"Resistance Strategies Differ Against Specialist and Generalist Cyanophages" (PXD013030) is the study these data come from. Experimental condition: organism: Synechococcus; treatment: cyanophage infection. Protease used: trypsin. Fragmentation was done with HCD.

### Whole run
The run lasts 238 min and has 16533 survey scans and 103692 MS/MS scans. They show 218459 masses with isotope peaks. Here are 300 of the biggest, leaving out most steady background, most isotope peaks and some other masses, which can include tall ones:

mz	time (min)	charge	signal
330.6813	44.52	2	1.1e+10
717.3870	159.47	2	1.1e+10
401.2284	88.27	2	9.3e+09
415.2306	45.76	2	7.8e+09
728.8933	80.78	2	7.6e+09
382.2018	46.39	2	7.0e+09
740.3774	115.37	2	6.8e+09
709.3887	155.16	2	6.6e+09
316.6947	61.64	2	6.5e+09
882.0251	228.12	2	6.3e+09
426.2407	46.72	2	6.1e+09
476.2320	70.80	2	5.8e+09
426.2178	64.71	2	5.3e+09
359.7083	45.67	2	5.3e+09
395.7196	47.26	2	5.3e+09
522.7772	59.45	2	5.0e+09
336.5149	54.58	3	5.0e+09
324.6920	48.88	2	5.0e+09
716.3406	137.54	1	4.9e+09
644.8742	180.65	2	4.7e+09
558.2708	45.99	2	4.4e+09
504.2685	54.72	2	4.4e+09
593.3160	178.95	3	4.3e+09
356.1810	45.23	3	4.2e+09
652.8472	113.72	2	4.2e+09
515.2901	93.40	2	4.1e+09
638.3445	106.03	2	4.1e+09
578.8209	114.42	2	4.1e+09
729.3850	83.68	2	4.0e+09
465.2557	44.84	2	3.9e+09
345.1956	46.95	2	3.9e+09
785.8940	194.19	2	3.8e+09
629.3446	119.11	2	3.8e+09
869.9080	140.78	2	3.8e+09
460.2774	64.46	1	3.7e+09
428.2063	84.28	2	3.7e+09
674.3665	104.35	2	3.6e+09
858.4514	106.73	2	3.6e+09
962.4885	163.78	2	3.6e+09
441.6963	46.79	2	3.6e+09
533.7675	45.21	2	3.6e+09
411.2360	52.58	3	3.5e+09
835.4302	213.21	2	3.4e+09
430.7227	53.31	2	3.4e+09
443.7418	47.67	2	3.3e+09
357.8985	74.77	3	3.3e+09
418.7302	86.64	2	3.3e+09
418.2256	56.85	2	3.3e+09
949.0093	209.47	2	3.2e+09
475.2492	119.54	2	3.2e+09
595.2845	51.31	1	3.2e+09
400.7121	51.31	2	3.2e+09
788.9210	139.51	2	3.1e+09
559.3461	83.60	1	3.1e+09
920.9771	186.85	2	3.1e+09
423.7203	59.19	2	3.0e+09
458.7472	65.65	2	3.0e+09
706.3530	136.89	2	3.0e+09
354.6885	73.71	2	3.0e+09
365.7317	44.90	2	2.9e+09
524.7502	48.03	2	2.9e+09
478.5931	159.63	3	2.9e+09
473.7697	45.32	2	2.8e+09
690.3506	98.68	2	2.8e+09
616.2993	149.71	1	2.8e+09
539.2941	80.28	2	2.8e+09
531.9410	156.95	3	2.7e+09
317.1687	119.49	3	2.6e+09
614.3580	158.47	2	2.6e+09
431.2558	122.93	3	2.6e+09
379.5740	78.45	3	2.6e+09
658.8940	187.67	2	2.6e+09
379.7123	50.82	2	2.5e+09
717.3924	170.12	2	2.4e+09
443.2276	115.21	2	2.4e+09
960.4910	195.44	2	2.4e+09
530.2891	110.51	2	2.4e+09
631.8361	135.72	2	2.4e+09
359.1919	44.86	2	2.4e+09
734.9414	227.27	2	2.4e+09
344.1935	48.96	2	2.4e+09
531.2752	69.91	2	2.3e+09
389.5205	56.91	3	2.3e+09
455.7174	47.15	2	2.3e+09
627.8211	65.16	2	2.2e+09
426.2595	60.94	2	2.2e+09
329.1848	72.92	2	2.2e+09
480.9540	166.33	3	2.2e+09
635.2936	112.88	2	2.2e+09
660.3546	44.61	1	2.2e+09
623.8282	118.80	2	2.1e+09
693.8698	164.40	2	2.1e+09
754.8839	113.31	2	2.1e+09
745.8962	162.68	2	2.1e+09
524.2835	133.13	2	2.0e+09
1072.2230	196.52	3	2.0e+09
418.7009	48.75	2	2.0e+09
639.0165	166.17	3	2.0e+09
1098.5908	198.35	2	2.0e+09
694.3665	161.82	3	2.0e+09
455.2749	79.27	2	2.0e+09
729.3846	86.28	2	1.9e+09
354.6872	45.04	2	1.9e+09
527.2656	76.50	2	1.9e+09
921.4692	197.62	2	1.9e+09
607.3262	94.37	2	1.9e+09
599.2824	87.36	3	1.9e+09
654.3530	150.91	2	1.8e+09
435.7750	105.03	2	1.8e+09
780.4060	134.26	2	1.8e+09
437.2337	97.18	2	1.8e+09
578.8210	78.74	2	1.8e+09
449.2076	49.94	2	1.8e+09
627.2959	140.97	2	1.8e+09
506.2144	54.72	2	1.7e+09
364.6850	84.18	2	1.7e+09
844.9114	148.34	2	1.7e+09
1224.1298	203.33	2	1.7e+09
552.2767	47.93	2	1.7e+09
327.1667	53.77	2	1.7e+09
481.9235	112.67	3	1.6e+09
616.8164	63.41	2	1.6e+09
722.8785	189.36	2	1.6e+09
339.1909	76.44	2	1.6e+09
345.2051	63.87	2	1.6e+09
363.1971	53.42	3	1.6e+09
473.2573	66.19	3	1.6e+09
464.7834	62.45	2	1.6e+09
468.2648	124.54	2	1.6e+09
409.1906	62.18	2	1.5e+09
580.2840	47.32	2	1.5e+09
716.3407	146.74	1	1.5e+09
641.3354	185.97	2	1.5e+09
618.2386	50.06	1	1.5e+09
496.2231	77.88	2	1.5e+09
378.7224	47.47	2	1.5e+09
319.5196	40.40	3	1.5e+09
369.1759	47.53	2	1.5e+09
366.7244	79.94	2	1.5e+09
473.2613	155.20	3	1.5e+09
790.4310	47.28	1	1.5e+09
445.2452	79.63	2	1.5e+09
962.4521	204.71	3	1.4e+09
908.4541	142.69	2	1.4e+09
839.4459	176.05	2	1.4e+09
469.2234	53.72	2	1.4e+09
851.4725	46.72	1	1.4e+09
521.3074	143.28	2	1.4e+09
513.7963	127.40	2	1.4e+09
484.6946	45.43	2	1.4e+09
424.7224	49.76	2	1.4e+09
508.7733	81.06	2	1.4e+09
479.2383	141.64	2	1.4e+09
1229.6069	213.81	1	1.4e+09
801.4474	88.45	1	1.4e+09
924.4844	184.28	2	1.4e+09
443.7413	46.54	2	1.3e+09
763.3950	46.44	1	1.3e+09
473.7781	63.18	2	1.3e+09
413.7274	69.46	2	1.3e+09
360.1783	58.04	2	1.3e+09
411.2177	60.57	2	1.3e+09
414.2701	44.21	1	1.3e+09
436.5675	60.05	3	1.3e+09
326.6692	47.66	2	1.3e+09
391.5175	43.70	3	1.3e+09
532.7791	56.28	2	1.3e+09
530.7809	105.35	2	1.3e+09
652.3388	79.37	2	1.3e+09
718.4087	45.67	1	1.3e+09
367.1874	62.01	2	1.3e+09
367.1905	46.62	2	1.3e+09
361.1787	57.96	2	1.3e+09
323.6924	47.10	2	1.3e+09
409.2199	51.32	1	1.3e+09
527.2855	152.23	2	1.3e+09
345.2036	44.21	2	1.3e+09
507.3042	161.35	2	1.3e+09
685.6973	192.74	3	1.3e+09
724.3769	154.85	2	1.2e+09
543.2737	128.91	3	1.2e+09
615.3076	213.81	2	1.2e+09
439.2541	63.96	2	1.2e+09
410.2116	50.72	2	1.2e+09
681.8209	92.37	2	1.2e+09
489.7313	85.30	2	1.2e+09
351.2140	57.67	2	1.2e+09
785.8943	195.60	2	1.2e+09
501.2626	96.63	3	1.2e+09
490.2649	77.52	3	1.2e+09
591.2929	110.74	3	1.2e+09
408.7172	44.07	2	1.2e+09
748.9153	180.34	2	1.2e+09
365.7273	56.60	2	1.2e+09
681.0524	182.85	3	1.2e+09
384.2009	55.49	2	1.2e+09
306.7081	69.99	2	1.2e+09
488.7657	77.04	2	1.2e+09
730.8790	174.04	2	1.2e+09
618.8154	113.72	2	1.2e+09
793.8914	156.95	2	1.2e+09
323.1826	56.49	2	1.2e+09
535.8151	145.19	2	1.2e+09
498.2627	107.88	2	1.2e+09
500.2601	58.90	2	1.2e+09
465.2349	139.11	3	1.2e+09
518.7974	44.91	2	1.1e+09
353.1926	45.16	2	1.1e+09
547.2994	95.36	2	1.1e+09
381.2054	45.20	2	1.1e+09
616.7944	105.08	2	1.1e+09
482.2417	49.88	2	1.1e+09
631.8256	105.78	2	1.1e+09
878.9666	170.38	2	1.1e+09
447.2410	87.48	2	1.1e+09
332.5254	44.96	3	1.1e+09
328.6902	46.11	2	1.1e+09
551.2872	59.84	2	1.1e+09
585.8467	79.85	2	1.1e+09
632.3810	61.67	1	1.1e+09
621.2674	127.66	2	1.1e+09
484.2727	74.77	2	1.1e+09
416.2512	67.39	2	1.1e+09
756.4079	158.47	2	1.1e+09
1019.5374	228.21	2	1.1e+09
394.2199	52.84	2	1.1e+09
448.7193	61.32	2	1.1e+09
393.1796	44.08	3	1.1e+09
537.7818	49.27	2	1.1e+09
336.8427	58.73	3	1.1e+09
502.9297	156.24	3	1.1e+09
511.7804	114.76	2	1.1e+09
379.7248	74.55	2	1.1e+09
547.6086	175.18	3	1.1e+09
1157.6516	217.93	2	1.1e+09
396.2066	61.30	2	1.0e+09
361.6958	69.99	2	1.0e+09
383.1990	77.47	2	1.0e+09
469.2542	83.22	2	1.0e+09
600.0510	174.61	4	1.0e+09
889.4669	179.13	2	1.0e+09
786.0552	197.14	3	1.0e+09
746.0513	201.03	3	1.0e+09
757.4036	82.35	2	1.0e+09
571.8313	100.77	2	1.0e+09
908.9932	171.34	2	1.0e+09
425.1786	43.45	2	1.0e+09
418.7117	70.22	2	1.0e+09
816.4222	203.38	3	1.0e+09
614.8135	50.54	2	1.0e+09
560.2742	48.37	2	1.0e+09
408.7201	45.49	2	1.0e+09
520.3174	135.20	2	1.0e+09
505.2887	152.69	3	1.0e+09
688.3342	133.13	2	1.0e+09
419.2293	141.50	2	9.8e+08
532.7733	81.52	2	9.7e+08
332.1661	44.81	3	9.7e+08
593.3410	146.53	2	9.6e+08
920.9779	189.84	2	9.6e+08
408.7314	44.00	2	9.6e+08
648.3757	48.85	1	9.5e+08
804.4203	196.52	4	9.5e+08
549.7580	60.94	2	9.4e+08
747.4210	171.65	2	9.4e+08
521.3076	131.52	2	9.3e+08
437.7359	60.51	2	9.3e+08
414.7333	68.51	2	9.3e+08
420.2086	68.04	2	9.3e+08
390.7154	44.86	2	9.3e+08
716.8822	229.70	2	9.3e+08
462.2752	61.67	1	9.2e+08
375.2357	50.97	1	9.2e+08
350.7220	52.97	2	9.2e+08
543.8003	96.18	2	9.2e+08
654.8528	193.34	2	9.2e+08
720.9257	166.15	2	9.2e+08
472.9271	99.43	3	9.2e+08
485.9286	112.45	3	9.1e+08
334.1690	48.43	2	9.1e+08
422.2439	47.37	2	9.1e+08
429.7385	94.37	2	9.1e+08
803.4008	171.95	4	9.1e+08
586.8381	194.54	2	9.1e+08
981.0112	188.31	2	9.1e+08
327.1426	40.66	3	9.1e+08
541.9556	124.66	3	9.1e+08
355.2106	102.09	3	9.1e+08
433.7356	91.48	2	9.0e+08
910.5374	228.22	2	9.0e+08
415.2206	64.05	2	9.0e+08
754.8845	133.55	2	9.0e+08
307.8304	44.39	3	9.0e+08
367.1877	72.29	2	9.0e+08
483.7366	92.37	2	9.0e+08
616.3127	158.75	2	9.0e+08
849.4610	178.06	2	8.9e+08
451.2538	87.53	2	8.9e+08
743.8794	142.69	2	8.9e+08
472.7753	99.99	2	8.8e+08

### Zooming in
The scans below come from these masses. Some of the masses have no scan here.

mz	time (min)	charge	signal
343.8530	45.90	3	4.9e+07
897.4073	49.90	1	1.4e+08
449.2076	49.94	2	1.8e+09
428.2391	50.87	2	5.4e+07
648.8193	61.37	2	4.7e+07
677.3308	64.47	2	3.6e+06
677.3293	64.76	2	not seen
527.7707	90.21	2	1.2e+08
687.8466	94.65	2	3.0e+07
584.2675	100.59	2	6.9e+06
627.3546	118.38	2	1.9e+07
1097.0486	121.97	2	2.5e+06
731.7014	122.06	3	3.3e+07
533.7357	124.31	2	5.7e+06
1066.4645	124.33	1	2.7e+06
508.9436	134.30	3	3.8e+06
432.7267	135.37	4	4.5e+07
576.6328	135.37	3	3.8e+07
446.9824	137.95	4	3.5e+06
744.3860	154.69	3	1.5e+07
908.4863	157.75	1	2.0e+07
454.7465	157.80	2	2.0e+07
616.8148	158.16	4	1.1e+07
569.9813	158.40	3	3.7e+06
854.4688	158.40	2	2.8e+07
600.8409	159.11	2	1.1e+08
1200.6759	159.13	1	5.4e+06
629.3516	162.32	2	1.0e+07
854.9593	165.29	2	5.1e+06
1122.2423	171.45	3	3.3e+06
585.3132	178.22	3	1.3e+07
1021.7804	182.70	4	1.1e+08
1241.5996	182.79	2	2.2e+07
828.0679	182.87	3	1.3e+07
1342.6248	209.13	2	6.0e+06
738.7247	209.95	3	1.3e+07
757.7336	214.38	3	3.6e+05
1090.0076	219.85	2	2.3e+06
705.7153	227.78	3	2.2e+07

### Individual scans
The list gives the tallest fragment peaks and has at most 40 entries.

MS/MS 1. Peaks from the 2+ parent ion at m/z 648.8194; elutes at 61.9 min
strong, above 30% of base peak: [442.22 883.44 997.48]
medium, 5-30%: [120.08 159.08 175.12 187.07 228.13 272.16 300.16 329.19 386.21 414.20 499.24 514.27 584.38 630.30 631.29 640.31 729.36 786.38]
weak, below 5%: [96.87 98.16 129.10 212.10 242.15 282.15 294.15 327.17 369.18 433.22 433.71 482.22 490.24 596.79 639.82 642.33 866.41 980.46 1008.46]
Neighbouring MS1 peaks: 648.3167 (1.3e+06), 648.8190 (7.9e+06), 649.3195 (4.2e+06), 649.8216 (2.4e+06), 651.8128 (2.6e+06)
Ions assigned:
175.12: y1+ +R
329.19: y3+ +PG
386.21: y4+ +G
514.27: y5+ +Q
642.33: y6+ +Q
729.36: y7+ +S
786.38: y8+ +G
883.44: y9+ +P
442.22: y9++
997.48: y10+ +N
499.24: y10++
187.07: b2+ +DA
300.16: b3+ +I
414.20: b4+ +N
866.41: y9-NH3+
433.22: y9-H2O++
433.71: y9-NH3++
980.46: y10-NH3+
490.24: y10-H2O++
282.15: b3-H2O+
159.08: a2+
272.16: a3+
640.31: precursor-NH3++
212.10: int. NP
228.13: int. IN
Proposed peptides:
#1 DAINPGSQQGPGR (0.99)

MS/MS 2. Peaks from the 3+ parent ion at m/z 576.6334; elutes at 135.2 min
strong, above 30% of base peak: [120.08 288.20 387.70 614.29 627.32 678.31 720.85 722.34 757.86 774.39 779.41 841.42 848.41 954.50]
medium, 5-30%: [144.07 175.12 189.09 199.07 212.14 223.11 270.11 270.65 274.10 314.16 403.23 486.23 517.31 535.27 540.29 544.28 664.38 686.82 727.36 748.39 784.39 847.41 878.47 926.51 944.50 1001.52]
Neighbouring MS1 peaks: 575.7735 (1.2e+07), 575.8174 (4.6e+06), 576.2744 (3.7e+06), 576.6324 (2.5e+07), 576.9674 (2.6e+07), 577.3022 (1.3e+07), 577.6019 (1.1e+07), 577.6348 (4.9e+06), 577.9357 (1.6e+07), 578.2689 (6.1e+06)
Ions assigned:
175.12: y1+ +R
288.20: y2+ +I
403.23: y3+ +D
540.29: y4+ +H
270.65: y4++
627.32: y5+ +S
314.16: y5++
774.39: y6+ +F
387.70: y6++
944.50: y8+ +GI
1001.52: y9+ +G
486.23: b4+
614.29: b5+ +Q
784.39: b7+ +LG
841.42: b8+ +G
954.50: b9+ +I
720.85: b13++
120.08: b2-NH3++
926.51: a9+
Proposed peptides:
#1 VRDDQLGGIFSHDIR (0.99)

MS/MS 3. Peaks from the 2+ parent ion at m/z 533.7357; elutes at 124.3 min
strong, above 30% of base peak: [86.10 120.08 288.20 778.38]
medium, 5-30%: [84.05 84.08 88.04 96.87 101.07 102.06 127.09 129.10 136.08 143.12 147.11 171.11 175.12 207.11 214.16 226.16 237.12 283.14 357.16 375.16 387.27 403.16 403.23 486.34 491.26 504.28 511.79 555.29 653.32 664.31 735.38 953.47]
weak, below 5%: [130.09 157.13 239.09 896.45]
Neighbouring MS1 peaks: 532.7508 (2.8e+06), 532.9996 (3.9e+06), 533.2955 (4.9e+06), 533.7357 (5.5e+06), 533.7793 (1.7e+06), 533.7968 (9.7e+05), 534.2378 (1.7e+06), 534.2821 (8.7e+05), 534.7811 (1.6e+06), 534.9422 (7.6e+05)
Ions assigned:
175.12: y1+ +R
288.20: y2+ +I
403.23: y3+ +D
504.28: y4+ +T
664.31: y5+ +C(cam)
403.16: b4+
84.05: a1+
375.16: a4+
86.10: imm L/I
88.04: imm D
101.07: imm Q
120.08: imm F
Proposed peptides:
#1 (pyro)-QGSFC(cam)TDIR (0.99)

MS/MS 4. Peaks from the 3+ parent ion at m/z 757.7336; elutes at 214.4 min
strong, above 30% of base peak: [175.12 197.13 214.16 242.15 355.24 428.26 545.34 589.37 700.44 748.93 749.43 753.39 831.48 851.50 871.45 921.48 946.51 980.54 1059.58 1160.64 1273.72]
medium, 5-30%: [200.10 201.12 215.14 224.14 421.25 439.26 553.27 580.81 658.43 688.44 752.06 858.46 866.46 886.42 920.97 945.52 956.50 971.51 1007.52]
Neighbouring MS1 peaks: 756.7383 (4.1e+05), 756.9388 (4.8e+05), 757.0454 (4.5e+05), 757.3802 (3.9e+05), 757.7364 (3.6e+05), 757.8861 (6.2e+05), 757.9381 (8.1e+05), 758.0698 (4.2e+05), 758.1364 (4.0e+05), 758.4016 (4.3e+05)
Ions assigned:
175.12: y1+ +R
589.37: y5+
688.44: y6+ +V
851.50: y7+ +Y
980.54: y8+ +E
945.52: b8+
580.81: b10++ +NT
753.39: y13-NH3++
752.06: precursor-NH3+++
Proposed peptides:
#1 VLLH(cam)NDPVNTMEYVVTTLR (0.15)
#2 (cam)-VLLHNDPVNTMEYVVTTLR (0.10)
These differ only in where the modification sits.

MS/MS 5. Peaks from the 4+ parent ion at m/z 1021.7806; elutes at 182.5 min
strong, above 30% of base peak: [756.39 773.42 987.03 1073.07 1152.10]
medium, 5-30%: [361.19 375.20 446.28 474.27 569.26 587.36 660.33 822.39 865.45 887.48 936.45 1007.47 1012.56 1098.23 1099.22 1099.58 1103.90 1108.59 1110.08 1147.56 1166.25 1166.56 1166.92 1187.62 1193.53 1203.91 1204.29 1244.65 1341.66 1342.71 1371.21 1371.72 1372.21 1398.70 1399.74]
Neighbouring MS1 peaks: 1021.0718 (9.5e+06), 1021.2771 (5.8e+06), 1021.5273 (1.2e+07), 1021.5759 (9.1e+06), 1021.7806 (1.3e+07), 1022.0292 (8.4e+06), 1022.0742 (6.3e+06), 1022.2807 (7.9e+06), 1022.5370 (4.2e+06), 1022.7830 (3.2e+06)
Ions assigned:
1372.21: y26++
1147.56: y32+++
1204.29: y34+++ +LG
375.20: b3+ +IFN
474.27: b4+ +V
587.36: b5+ +L
773.42: b7+ +GE
1341.66: b12+
1398.70: b13+ +G
756.39: b7-NH3+
446.28: a4+
361.19: int. FNV
569.26: int. PVDEQ
Proposed peptides:
#1 IFNVLGEPVDEQGPVNASATAPIH(ox)RDAPNLTELETKPK (0.10)
#2 IFNVLGEPVDEQGPVNASATAPIHRDAPNLTELETKP(ox)K (0.05)
#3 IFNVLGEPVDEQGPVNASATAP(ox)IHRDAPNLTELETKPK (0.05)
#4 IFNVLGEPVDEQGPVNASATAPIHRDAP(ox)NLTELETKPK (0.05)
These differ only in where the modification sits.

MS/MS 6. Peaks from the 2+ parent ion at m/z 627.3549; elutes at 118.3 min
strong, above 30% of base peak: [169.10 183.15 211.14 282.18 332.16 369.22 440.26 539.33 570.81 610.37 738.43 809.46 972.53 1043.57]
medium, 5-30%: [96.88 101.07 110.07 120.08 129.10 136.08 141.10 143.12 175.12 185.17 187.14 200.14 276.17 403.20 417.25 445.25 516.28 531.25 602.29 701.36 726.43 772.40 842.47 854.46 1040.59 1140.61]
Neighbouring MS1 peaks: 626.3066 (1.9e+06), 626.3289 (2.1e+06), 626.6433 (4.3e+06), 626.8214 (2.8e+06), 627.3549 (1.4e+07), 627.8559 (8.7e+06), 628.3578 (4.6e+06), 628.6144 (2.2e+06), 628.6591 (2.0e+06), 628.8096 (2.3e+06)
Ions assigned:
175.12: y1+ +R
369.22: y3+ +PP
440.26: y4+ +A
539.33: y5+ +V
610.37: y6+ +A
738.43: y7+ +Q
809.46: y8+ +A
972.53: y9+ +Y
1043.57: y10+ +A
1140.61: y11+ +P
570.81: y11++
211.14: b2+ +LP
282.18: b3+ +A
445.25: b4+ +Y
516.28: b5+ +A
183.15: a2+
417.25: a4+
141.10: int. PA-CO
169.10: int. PA
332.16: int. PAY
403.20: int. PAYA
531.25: int. PAYAQ
602.29: int. PAYAQA
101.07: imm Q
136.08: imm Y
Proposed peptides:
#1 LPAYAQAVAPPR (0.99)

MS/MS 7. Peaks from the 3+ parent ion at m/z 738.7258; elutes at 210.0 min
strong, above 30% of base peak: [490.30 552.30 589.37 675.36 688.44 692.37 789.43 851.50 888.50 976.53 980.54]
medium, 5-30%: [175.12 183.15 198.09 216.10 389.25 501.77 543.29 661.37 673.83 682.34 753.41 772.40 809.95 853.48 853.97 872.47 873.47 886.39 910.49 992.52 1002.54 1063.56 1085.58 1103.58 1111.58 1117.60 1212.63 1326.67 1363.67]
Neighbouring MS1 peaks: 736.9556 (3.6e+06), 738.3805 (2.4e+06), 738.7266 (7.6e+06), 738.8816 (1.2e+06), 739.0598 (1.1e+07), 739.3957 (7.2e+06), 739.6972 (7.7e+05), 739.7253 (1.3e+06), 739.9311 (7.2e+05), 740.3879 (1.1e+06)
Ions assigned:
175.12: y1+ +R
389.25: y3+ +TL
490.30: y4+ +T
589.37: y5+ +V
688.44: y6+ +V
851.50: y7+ +Y
980.54: y8+ +E
1111.58: y9+ +M
1212.63: y10+ +T
1326.67: y11+ +N
692.37: b6+
789.43: b7+ +P
888.50: b8+ +V
1002.54: b9+ +N
501.77: b9++
1103.58: b10+ +T
552.30: b10++
1363.67: b12+ +ME
682.34: b12++
772.40: b7-NH3+
1085.58: b10-H2O+
543.29: b10-H2O++
673.83: b12-NH3++
198.09: int. NT-H2O
216.10: int. NT
Proposed peptides:
#1 VLLHNDPVNTMEYVVTTLR (0.99)

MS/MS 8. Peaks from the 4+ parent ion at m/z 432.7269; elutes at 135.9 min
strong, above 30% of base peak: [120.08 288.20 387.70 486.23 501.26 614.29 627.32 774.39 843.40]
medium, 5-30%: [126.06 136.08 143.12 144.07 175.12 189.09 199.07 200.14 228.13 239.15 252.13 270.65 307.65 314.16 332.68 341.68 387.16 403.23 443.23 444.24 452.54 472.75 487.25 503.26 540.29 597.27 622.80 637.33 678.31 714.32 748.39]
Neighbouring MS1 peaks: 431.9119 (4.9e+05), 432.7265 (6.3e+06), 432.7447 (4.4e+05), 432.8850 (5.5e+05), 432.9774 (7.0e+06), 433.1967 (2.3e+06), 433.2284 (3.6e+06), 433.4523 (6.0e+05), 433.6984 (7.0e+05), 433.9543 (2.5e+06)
The same neutral mass as scan 2, in a different charge state. Shared peaks include that scan's y2+, y3+, y4+, y4++, y5+, y5++, y6+ and y6++.
Ions assigned:
175.12: y1+ +R
288.20: y2+ +I
403.23: y3+ +D
540.29: y4+ +H
270.65: y4++
627.32: y5+ +S
314.16: y5++
774.39: y6+ +F
387.70: y6++
444.24: y7++ +I
472.75: y8++ +G
501.26: y9++ +G
486.23: b4+
614.29: b5+ +Q
307.65: b5++
239.15: b2-NH3+
120.08: b2-NH3++
597.27: b5-NH3+
228.13: int. LGG
387.16: int. RDD
Proposed peptides:
#1 VRDDQLGGIFSHDIR (0.99)

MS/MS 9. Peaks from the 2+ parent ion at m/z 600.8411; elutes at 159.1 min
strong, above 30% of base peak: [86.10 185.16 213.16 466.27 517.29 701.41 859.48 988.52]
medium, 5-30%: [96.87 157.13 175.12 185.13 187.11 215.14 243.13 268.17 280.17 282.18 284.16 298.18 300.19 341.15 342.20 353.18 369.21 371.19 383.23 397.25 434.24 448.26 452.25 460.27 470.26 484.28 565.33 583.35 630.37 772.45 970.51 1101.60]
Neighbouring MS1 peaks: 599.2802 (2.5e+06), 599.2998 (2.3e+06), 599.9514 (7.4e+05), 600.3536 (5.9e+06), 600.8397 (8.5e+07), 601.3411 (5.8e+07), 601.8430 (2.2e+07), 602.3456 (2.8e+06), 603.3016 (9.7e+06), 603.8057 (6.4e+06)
Ions assigned:
175.12: y1+ +R
460.27: y3+ +WV
517.29: y4+ +G
630.37: y5+ +L
701.41: y6+ +A
772.45: y7+ +A
859.48: y8+ +S
988.52: y9+ +E
1101.60: y10+ +L
213.16: b2+ +VL
342.20: b3+ +E
970.51: y9-H2O+
185.16: a2+
157.13: int. AL-CO
185.13: int. AL
215.14: int. LE-CO
243.13: int. LE
86.10: imm L/I
Proposed peptides:
#1 VLESAALGWVR (0.99)

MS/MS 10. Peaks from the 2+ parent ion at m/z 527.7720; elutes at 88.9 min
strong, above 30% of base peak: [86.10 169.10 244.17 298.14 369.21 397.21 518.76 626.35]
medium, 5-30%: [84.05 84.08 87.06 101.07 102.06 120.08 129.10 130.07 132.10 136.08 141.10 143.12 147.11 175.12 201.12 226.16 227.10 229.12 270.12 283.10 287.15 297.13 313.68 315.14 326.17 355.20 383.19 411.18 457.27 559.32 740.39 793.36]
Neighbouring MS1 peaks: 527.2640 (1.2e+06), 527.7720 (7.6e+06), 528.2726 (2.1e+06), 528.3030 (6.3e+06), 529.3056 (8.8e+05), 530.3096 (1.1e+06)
Ions assigned: -
Proposed peptides: unassigned

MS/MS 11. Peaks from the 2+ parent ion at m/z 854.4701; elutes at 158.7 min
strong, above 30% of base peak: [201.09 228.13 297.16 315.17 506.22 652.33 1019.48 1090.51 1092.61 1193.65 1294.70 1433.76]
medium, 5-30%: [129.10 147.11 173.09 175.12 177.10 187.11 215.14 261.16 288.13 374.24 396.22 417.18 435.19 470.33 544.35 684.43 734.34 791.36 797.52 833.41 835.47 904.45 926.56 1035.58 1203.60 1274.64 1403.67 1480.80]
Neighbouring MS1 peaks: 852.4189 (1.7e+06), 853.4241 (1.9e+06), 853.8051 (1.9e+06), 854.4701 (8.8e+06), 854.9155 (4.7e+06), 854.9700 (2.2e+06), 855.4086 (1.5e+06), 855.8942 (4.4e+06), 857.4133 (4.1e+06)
Ions assigned:
147.11: y1+ +K
261.16: y2+ +N
374.24: y3+ +I
544.35: y5+ +AV
835.47: y7+ +YQ
1035.58: y9+ +SI
1092.61: y10+ +G
1193.65: y11+ +T
1294.70: y12+ +T
1480.80: y14+ +SV
228.13: b2+ +LN
315.17: b3+ +S
129.10: y1-H2O+
297.16: b3-H2O+
396.22: b4-H2O+
Proposed peptides:
#1 LNSVTTGSIYQAVINK (0.99)

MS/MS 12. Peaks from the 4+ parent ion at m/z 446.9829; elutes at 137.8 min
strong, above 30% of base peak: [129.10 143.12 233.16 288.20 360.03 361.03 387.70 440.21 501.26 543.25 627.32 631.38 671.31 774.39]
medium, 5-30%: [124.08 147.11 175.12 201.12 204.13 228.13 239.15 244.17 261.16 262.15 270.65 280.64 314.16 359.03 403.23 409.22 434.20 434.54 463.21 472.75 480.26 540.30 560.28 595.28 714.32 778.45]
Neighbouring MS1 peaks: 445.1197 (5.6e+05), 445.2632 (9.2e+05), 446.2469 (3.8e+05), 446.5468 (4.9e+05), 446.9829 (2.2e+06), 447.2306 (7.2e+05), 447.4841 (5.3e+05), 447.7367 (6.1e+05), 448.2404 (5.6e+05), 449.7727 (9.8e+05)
Against scan 8, the neutral mass is about 57.02 Da heavier. Recurring here: scan 8's y3+, y4++, y5+, y5++, y6+, y6++, y8++ and y9++. Shifted by that mass: that scan's b4+ to 543.25, b5+ to 671.31.
Ions assigned:
175.12: y1+ +R
288.20: y2+ +I
403.23: y3+ +D
270.65: y4++ +H
627.32: y5+ +S
314.16: y5++
774.39: y6+ +F
387.70: y6++
472.75: y8++ +GI
501.26: y9++ +G
543.25: b4+
671.31: b5+ +Q
129.10: a1+
228.13: int. LGG
233.16: int. IF-CO
261.16: int. IF
Proposed peptides:
#1 (cam)-VRDDQLGGIFSHDIR (0.55)
#2 VRDD(cam)QLGGIFSHDIR (0.10)
#3 VRD(cam)DQLGGIFSHDIR (0.10)
These differ only in where the modification sits.

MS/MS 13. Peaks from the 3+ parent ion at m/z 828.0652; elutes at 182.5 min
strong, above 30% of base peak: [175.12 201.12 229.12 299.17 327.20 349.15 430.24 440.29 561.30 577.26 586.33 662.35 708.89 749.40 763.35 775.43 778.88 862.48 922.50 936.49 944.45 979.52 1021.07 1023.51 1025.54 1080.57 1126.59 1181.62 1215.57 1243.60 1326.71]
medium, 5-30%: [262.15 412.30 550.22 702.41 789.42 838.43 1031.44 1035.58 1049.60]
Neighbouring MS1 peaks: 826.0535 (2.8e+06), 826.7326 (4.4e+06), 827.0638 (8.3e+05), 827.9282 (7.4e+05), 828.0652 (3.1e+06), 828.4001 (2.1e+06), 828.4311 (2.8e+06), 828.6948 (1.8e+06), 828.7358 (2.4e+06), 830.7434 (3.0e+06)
Ions assigned:
175.12: y1+ +R
262.15: y2+ +S
561.30: y5+ +GLE
662.35: y6+ +T
775.43: y7+ +I
922.50: y8+ +F
979.52: y9+ +G
1080.57: y10+ +T
1181.62: y11+ +T
349.15: b3+ +YGQ
577.26: b5+ +LD
299.17: int. GQL
Proposed peptides:
#1 YGQLDPQGEQNATTGFITGLESR (0.99)

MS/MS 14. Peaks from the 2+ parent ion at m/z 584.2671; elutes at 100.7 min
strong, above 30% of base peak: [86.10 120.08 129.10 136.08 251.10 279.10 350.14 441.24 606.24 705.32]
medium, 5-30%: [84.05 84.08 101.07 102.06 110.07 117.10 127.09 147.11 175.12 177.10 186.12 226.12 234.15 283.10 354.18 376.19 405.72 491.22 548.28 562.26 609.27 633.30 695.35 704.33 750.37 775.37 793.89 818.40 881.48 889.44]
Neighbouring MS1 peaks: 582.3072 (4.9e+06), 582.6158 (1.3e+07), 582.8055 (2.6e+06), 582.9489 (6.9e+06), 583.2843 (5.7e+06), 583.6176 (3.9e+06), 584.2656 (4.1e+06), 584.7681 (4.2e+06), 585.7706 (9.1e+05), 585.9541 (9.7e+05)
Ions assigned:
175.12: y1+ +R
376.19: y4+ +GSG
491.22: y5+ +D
606.24: y6+ +D
705.32: y7+ +V
818.40: y8+ +L
889.44: y9+ +A
279.10: b2+ +DY
350.14: b3+ +A
251.10: a2+
86.10: imm L/I
136.08: imm Y
Proposed peptides:
#1 DYALVDDGSGR (0.99)

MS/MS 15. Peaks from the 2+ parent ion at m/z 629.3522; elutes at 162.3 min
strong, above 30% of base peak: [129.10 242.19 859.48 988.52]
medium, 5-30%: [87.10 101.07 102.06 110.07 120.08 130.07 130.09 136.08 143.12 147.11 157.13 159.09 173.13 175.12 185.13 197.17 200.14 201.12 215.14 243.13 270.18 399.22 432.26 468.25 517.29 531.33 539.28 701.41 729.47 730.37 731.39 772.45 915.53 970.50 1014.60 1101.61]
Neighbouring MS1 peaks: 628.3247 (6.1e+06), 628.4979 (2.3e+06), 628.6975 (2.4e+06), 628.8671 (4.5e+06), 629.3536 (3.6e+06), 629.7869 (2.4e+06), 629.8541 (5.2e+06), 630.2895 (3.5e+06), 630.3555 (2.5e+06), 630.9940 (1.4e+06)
Against scan 9, this peptide measures about 57.02 Da heavier. The peaks in common include scan 9's y1+, y4+, y6+, y7+, y8+, y9+ and y10+. Shifted by that mass: scan 9's b2+ to 270.18, b3+ to 399.22.
Ions assigned:
175.12: y1+ +R
517.29: y4+ +GWV
701.41: y6+ +AL
772.45: y7+ +A
859.48: y8+ +S
988.52: y9+ +E
1101.61: y10+ +L
270.18: b2+ +(cam)-VL
399.22: b3+ +E
970.50: y9-H2O+
468.25: b4-H2O+
539.28: b5-H2O+
129.10: a1+
242.19: a2+
157.13: int. AL-CO
185.13: int. AL
215.14: int. LE-CO
243.13: int. LE
102.06: imm E
159.09: imm W
Proposed peptides:
#1 (cam)-VLESAALGWVR (0.85)

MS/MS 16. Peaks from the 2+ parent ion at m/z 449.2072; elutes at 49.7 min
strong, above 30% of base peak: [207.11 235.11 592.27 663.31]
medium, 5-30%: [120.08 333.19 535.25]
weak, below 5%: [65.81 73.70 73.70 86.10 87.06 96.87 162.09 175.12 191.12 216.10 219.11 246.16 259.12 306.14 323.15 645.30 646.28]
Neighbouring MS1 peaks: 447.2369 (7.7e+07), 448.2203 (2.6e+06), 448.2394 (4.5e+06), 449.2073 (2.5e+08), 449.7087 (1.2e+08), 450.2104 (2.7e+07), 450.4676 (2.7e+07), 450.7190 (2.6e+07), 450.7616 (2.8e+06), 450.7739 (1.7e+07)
Ions assigned:
175.12: y1+ +R
246.16: y2+ +A
333.19: y3+ +S
535.25: y5+ +SD
592.27: y6+ +G
663.31: y7+ +A
235.11: b2+ +SF
306.14: b3+ +A
216.10: y4-NH3++
259.12: y5-H2O++
645.30: y7-H2O+
646.28: y7-NH3+
323.15: y7-H2O++
207.11: a2+
191.12: int. FA-CO
219.11: int. FA
120.08: imm F
Proposed peptides:
#1 SFAGSDSAR (0.99)

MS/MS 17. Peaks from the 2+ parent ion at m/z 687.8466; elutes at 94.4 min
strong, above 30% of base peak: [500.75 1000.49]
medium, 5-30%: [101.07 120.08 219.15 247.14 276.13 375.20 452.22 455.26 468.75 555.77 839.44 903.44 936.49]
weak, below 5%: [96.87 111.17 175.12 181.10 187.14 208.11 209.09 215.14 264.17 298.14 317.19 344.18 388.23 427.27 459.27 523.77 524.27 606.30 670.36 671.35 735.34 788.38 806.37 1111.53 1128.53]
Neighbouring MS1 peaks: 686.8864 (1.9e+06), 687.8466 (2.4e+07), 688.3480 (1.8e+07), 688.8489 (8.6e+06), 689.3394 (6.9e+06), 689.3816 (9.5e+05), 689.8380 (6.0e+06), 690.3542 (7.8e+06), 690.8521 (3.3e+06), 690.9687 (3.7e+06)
Ions assigned:
175.12: y1+ +R
317.19: y3+ +AA
388.23: y4+ +A
459.27: y5+ +A
606.30: y6+ +M(ox)
735.34: y7+ +E
806.37: y8+ +A
903.44: y9+ +P
452.22: y9++
1000.49: y10+ +P
500.75: y10++
247.14: b2+ +VF
375.20: b3+ +Q
671.35: y7-CH4SO+
788.38: y8-H2O+
839.44: y9-CH4SO+
936.49: y10-CH4SO+
468.75: y10-CH4SO++
555.77: y11-H2O++
1111.53: b11-H2O+
219.15: a2+
276.13: int. FQ
298.14: int. PAE
101.07: imm Q
120.08: imm F
Proposed peptides:
#1 VFQPPAEM(ox)AAAAR (0.99)

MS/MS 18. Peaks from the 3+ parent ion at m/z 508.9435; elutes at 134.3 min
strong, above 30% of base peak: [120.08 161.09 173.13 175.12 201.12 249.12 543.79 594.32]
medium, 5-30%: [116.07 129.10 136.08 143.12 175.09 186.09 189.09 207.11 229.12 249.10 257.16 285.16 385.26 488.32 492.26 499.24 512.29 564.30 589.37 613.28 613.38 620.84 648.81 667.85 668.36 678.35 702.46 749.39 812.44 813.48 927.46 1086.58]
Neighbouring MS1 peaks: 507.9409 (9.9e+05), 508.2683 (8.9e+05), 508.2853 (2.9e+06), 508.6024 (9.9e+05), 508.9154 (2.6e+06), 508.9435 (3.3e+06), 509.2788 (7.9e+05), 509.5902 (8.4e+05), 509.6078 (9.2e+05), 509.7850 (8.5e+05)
Ions assigned:
175.12: y1+ +R
512.29: y4+ +SLH
812.44: y8+
927.46: y9+ +D
564.30: y11++ +SL
620.84: y12++ +L
186.09: b3+ +GGA
285.16: b4+ +V
257.16: a4+
Proposed peptides:
#1 GGAVLSLDGSGVSLHR (0.90)

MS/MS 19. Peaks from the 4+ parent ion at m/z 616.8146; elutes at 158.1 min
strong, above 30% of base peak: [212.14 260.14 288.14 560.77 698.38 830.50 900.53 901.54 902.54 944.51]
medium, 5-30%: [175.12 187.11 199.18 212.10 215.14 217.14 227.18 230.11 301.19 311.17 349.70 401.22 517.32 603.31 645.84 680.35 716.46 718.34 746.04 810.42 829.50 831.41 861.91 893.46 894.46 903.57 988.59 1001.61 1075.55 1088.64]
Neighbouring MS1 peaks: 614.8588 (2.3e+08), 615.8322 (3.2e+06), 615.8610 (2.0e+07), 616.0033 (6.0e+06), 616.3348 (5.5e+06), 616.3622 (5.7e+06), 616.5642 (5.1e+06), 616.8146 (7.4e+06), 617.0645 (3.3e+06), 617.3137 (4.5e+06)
Ions assigned:
560.77: y9++
861.91: y14++
746.04: y19+++
Proposed peptides:
#1 INPGLFVFDKPDPNRQEFSDK via the M+1 peak (0.55)

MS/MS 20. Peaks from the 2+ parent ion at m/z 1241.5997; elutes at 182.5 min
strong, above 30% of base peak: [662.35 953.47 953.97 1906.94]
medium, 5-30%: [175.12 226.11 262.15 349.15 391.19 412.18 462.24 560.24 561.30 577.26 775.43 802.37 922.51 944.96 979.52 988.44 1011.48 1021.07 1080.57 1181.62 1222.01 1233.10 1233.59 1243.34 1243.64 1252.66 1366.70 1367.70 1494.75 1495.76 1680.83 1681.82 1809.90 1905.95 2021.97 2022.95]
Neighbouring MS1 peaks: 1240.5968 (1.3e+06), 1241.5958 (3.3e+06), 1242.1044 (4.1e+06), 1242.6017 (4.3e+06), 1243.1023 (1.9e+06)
Same neutral mass as scan 13, at another charge and at about the same time. Shared peaks include that scan's y2+, y5+, y6+, y7+, y8+, y9+, y10+ and y11+.
Ions assigned:
262.15: y2+ +SR
391.19: y3+ +E
561.30: y5+ +GL
662.35: y6+ +T
775.43: y7+ +I
922.51: y8+ +F
979.52: y9+ +G
1080.57: y10+ +T
1181.62: y11+ +T
1252.66: y12+ +A
1366.70: y13+ +N
1494.75: y14+ +Q
1680.83: y16+ +GE
1905.95: y18+ +PQ
953.47: y18++
349.15: b3+ +YGQ
462.24: b4+ +L
577.26: b5+ +D
802.37: b7+ +PQ
988.44: b9+ +GE
944.96: y18-NH3++
560.24: b5-NH3+
412.18: int. PQGE
1367.70: y13+ iso1
1495.76: y14+ iso1
1681.82: y16+ iso1
1906.94: y18+ iso1
Proposed peptides:
#1 YGQLDPQGEQNATTGFITGLESR (0.99)

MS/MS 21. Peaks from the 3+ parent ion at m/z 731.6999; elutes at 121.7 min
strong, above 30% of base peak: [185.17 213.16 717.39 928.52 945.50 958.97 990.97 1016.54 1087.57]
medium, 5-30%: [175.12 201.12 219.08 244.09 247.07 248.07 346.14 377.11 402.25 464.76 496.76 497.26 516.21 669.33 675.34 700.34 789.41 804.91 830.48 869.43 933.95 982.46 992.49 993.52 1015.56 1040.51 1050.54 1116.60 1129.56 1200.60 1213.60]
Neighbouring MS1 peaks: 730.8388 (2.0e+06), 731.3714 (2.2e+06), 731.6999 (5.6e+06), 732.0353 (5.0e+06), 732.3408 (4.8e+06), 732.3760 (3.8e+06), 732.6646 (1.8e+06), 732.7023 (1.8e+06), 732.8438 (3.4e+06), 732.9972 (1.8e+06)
Ions assigned:
1129.56: y10+
1200.60: y11+ +A
669.33: y12++ +H
804.91: y15++ +ASL
869.43: y16++ +E
933.95: y17++ +E
990.97: y18++ +N
1040.51: y19++ +V
213.16: b2+ +IV
201.12: y2-NH3+
958.97: y18-CH4SO++
982.46: y18-NH3++
185.17: a2+
Proposed peptides:
#1 IVNEEASLHASNVM(ox)LYSTAK (0.90)

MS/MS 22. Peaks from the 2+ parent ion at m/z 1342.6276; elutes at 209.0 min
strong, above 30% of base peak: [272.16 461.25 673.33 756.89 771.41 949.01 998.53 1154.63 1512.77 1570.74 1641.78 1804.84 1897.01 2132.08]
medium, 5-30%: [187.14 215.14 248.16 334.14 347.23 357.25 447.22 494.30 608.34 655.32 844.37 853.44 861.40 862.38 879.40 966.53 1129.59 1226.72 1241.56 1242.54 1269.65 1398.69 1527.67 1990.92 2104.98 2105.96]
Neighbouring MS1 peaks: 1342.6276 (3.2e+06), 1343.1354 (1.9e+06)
Ions assigned:
248.16: y2+ +TK
347.23: y3+ +V
494.30: y4+ +F
608.34: y5+ +N
771.41: y6+ +Y
998.53: y9+ +GGI
1154.63: y11+ +GV
1269.65: y12+ +D
1398.69: y13+ +E
1570.74: y15+ +GD
1641.78: y16+ +A
1804.84: y17+ +Y
1990.92: y18+ +W
2104.98: y19+ +N
879.40: b7+
334.14: b3-H2O+
862.38: b7-NH3+
2105.96: y19+ iso1
Proposed peptides:
#1 YSTVQNWYAGDEDGVGGIYNFVTK via the M+1 peak (0.99)

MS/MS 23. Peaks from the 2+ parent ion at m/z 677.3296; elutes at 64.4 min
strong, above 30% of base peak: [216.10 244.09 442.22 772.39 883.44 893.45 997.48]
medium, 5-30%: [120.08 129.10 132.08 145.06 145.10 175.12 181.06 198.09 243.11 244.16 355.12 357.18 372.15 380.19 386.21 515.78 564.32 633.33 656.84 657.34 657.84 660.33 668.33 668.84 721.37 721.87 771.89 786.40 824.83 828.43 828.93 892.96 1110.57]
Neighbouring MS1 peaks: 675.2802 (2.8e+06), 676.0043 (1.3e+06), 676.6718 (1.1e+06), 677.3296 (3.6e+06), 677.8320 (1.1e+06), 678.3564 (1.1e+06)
Against scan 1, the neutral mass is about 57.02 Da heavier. The peaks in common include scan 1's y1+, y4+, y9+, y9++ and y10+. Shifted by that mass: that scan's b2+ to 244.09, b3+ to 357.18.
Ions assigned:
175.12: y1+ +R
386.21: y4+ +GPG
883.44: y9+
442.22: y9++
997.48: y10+ +N
1110.57: y11+ +I
244.09: b2+ +(cam)-DA
357.18: b3+ +I
145.06: a1+
216.10: a2+
668.33: precursor-H2O++
Proposed peptides:
#1 (cam)-DAINPGSQQGPGR (0.55)
#2 D(cam)AINPGSQQGPGR (0.15)
These differ only in where the modification sits.

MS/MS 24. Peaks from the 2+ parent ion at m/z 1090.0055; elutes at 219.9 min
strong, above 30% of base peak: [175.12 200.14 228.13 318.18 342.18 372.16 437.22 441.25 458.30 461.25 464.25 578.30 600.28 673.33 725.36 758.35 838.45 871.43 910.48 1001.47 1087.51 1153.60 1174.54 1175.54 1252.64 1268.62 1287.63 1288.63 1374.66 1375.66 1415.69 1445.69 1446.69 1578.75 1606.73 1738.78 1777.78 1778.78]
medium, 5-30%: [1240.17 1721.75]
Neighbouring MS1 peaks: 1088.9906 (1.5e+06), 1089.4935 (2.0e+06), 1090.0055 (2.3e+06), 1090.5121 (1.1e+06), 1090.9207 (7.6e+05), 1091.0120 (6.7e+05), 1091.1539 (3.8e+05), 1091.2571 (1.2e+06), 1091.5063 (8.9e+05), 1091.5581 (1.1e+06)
Ions assigned:
464.25: y4+
578.30: y5+ +N
725.36: y6+ +F
838.45: y7+ +L
1153.60: y10+ +SDI
1268.62: y11+ +D
1415.69: y12+ +F
1578.75: y13+ +Y
1738.78: y14+ +C(cam)
228.13: b2+ +NI
342.18: b3+ +N
441.25: b4+ +V
1721.75: y14-NH3+
200.14: a2+
Proposed peptides:
#1 NINVC(cam)YFDSDILFNPYGK (0.90)

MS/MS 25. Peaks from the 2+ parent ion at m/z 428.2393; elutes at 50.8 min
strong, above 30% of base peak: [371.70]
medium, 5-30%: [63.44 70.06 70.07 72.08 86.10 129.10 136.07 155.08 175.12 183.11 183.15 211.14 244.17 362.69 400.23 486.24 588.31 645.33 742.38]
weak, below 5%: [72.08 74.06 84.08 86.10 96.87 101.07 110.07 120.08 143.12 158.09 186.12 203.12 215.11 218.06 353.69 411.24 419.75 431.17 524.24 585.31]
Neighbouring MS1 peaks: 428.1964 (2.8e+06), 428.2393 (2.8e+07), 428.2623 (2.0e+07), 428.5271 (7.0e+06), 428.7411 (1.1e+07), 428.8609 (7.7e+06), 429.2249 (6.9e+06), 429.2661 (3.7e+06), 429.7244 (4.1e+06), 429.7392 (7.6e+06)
Ions assigned:
175.12: y1+ +R
400.23: y3+ +PQ
588.31: y5+ +ST
645.33: y6+ +G
742.38: y7+ +P
371.70: y7++
211.14: b2+ +LP
158.09: y1-NH3+
362.69: y7-H2O++
183.15: a2+
155.08: int. PG
70.06: imm P
74.06: imm T
86.10: imm L/I
101.07: imm Q
Proposed peptides:
#1 LPGSTPQR (0.99)

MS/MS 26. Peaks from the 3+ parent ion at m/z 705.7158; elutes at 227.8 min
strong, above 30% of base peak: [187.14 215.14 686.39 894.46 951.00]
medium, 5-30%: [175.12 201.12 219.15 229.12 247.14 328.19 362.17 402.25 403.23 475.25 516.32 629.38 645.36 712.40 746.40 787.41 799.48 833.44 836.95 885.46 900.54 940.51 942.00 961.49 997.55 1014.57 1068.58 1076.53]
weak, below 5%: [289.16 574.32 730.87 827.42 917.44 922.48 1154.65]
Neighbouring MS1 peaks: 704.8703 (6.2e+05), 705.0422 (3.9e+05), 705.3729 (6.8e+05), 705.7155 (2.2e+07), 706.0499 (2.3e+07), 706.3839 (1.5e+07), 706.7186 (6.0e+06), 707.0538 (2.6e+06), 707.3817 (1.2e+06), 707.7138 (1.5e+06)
Ions assigned:
175.12: y1+ +R
403.23: y3+ +VE
516.32: y4+ +L
645.36: y5+ +E
746.40: y6+ +T
833.44: y7+ +S
961.49: y9+ +GA
1076.53: y10+ +D
730.87: y13++ +RDL
787.41: y14++ +I
836.95: y15++ +V
894.46: y16++ +D
951.00: y17++ +L
215.14: b2+ +TL
1154.65: b10+
885.46: y16-H2O++
942.00: y17-H2O++
187.14: a2+
201.12: int. LD-CO
229.12: int. LD
328.19: int. LDV
Proposed peptides:
#1 TLLDVIRDLDGASTELVER (0.99)

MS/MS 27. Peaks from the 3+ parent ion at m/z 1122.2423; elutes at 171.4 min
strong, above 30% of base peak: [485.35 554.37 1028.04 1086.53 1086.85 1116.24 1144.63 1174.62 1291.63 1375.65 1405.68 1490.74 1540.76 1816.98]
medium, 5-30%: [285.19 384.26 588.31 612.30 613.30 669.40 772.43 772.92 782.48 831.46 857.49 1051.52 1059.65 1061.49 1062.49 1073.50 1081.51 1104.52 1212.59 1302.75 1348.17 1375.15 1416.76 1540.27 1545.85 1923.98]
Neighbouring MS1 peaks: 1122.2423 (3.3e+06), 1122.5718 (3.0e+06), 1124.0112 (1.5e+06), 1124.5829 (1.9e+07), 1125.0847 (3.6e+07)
Ions assigned:
1174.62: y11+
1416.76: y14+ +GGK
1212.59: y23++
1291.63: y25++ +GT
1348.17: y26++ +L
1405.68: y27++ +D
1490.74: y29++ +GI
1540.27: y30++ +V
285.19: b3+ +GKV
384.26: b4+ +V
554.37: b6+ +GI
669.40: b7+ +D
782.48: b8+ +L
1116.24: precursor-NH3+++
1540.76: y30++ iso1
Proposed peptides:
#1 GKVVGIDLGTTNSC(cam)VSVMEGGKPTVIANAEGFR via the M+1 peak (0.75)
#2 GKVVGIDLGTTNSC(cam)VAVM(ox)EGGKPTVIANAEGFR via the M+1 peak (0.10)
More than one sequence is compatible with the scan.

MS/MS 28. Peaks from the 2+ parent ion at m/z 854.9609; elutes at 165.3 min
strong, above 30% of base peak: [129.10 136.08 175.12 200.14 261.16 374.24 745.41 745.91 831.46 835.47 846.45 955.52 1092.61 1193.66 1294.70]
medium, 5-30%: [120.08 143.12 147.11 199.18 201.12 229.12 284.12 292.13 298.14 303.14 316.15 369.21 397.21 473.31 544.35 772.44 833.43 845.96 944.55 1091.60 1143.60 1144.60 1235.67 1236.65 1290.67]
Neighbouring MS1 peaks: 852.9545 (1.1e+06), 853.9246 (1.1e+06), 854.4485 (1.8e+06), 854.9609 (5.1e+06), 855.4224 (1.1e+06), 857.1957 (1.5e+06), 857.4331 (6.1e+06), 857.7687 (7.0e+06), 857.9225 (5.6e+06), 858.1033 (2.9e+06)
Compared with scan 11, the neutral mass is about 0.98 Da heavier. The peaks in common include scan 11's y1+, y2+, y3+, y5+, y7+, y10+, y11+ and y12+. Moved by the same mass: that scan's b2+ to 229.12, b3+ to 316.15.
Ions assigned:
147.11: y1+ +K
261.16: y2+ +N
374.24: y3+ +I
473.31: y4+ +V
544.35: y5+ +A
835.47: y7+ +YQ
1092.61: y10+ +GSI
1193.66: y11+ +T
1294.70: y12+ +T
229.12: b2+ +LN(deam)
316.15: b3+ +S
129.10: y1-H2O+
298.14: b3-H2O+
397.21: b4-H2O+
201.12: a2+
845.96: precursor-H2O++
846.45: precursor-NH3++
292.13: int. YQ
136.08: imm Y
Proposed peptides:
#1 LN(deam)SVTTGSIYQAVINK (0.98)

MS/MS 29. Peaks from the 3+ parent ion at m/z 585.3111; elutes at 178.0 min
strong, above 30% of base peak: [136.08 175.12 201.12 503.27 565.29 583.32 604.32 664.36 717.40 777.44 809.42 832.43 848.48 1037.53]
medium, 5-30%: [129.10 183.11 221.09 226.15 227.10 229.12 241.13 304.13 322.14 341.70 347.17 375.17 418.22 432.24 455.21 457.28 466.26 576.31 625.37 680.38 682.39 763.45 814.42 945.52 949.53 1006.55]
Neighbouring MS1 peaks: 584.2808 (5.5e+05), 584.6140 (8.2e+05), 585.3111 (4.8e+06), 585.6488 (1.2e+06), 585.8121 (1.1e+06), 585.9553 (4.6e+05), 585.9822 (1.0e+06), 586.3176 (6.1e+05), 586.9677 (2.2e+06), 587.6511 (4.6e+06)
Ions assigned:
175.12: y1+ +R
432.24: y3+ +WA
503.27: y4+ +A
604.32: y5+ +T
717.40: y6+ +L
832.43: y7+ +D
945.52: y8+ +I
583.32: b5+
680.38: b6+ +P
809.42: b7+ +E
1037.53: b9+ +ID
814.42: y7-H2O+
241.13: b2-NH3+
201.12: int. LD-CO
227.10: int. PE
229.12: int. LD
455.21: int. LDPE
Proposed peptides:
#1 TRPLDPEIDLTAWAR (0.99)

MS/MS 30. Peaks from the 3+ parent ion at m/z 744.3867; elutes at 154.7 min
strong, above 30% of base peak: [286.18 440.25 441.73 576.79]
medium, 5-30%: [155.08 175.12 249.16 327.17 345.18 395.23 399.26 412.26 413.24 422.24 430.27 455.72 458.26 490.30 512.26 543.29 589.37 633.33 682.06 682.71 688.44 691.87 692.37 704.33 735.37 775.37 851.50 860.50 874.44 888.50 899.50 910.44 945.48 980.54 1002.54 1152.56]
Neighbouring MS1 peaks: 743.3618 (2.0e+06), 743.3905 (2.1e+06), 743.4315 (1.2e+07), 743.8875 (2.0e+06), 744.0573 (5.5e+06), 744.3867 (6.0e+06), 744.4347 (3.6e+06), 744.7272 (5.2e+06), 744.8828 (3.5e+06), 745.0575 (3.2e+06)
Ions assigned:
175.12: y1+ +R
490.30: y4+ +TTL
589.37: y5+ +V
688.44: y6+ +V
851.50: y7+ +Y
980.54: y8+ +E
692.37: b6+
888.50: b8+ +PV
1002.54: b9+ +N
543.29: b10-H2O++
860.50: a8+
Proposed peptides:
#1 VLLHNDPVNTM(ox)EYVVTTLR via the M+1 peak (0.50)
#2 VLLHNDPVN(deam)TM(ox)EYVVTTLR (0.35)
Deamidation and a 13C precursor both add about 1 Da.

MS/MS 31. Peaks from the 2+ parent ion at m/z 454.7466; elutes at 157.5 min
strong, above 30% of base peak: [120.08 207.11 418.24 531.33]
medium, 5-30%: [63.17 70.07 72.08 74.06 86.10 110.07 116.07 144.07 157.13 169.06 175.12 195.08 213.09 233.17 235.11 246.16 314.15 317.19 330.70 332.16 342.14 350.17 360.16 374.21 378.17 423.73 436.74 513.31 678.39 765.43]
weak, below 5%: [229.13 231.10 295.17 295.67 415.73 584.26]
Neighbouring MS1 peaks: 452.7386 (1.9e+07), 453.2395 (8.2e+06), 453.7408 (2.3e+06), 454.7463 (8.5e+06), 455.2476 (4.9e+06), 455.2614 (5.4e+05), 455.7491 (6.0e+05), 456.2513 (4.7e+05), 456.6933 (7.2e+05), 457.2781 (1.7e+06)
Ions assigned:
175.12: y1+ +R
246.16: y2+ +A
317.19: y3+ +A
418.24: y4+ +T
531.33: y5+ +L
678.39: y6+ +F
765.43: y7+ +S
144.07: b1+ +(ac)-T
231.10: b2+ +S
378.17: b3+ +F
229.13: y2-NH3+
513.31: y5-H2O+
330.70: y6-H2O++
374.21: y7-H2O++
213.09: b2-H2O+
360.16: b3-H2O+
116.07: a1+
350.17: a3+
207.11: int. SF-CO
235.11: int. SF
74.06: imm T
86.10: imm L/I
120.08: imm F
Proposed peptides:
#1 (ac)-TSFLTAAR (0.99)

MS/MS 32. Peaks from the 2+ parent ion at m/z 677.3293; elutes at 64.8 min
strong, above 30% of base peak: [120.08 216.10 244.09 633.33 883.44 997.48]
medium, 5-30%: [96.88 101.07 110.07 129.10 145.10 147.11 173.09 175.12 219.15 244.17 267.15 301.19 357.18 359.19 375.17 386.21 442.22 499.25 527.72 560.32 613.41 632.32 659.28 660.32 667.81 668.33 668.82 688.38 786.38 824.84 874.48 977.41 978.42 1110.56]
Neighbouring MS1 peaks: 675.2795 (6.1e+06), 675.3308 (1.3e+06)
Relative to scan 1, the neutral mass is about 57.02 Da heavier. The peaks in common include that scan's y1+, y4+, y8+, y9+, y9++, y10+ and y10++. Moved by the same mass: scan 1's b2+ to 244.09, b3+ to 357.18.
Ions assigned:
175.12: y1+ +R
386.21: y4+ +GPG
786.38: y8+
883.44: y9+ +P
442.22: y9++
997.48: y10+ +N
499.25: y10++
1110.56: y11+ +I
244.09: b2+ +(cam)-DA
357.18: b3+ +I
216.10: a2+
668.33: precursor-H2O++
668.82: precursor-NH3++
101.07: imm Q
Proposed peptides:
#1 (cam)-DAINPGSQQGPGR (0.50)
#2 D(cam)AINPGSQQGPGR (0.15)
These differ only in where the modification sits.

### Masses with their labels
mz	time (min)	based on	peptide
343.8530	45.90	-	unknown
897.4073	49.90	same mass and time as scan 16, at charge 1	SFAGSDSAR
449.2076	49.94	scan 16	SFAGSDSAR
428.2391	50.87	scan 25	LPGSTPQR
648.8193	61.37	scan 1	DAINPGSQQGPGR
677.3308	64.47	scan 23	(cam)-DAINPGSQQGPGR (uncertain)
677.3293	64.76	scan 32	(cam)-DAINPGSQQGPGR (uncertain)
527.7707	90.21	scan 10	unknown
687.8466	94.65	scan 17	VFQPPAEM(ox)AAAAR
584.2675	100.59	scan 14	DYALVDDGSGR
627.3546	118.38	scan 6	LPAYAQAVAPPR
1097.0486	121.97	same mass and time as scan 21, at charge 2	IVNEEASLHASNVM(ox)LYSTAK
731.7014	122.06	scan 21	IVNEEASLHASNVM(ox)LYSTAK
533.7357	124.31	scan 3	(pyro)-QGSFC(cam)TDIR
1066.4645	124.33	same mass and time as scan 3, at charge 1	(pyro)-QGSFC(cam)TDIR
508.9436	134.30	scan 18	GGAVLSLDGSGVSLHR
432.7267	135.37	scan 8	VRDDQLGGIFSHDIR
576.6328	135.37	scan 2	VRDDQLGGIFSHDIR
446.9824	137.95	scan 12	(cam)-VRDDQLGGIFSHDIR (uncertain)
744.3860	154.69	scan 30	VLLHNDPVNTM(ox)EYVVTTLR via the M+1 peak (uncertain)
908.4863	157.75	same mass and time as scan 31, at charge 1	(ac)-TSFLTAAR
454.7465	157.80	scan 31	(ac)-TSFLTAAR
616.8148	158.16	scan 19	INPGLFVFDKPDPNRQEFSDK via the M+1 peak (uncertain)
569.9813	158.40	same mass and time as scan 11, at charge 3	LNSVTTGSIYQAVINK
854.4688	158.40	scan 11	LNSVTTGSIYQAVINK
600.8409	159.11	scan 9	VLESAALGWVR
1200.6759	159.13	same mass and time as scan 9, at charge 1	VLESAALGWVR
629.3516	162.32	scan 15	(cam)-VLESAALGWVR
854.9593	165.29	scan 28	LN(deam)SVTTGSIYQAVINK
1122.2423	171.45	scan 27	GKVVGIDLGTTNSC(cam)VSVMEGGKPTVIANAEGFR via the M+1 peak (uncertain)
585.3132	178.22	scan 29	TRPLDPEIDLTAWAR
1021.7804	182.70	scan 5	IFNVLGEPVDEQGPVNASATAPIH(ox)RDAPNLTELETKPK (only a guess)
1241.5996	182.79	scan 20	YGQLDPQGEQNATTGFITGLESR
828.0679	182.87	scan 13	YGQLDPQGEQNATTGFITGLESR
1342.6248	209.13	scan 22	YSTVQNWYAGDEDGVGGIYNFVTK via the M+1 peak
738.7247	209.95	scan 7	VLLHNDPVNTMEYVVTTLR
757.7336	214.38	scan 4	VLLH(cam)NDPVNTMEYVVTTLR (only a guess)
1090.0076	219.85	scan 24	NINVC(cam)YFDSDILFNPYGK
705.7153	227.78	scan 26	TLLDVIRDLDGASTELVER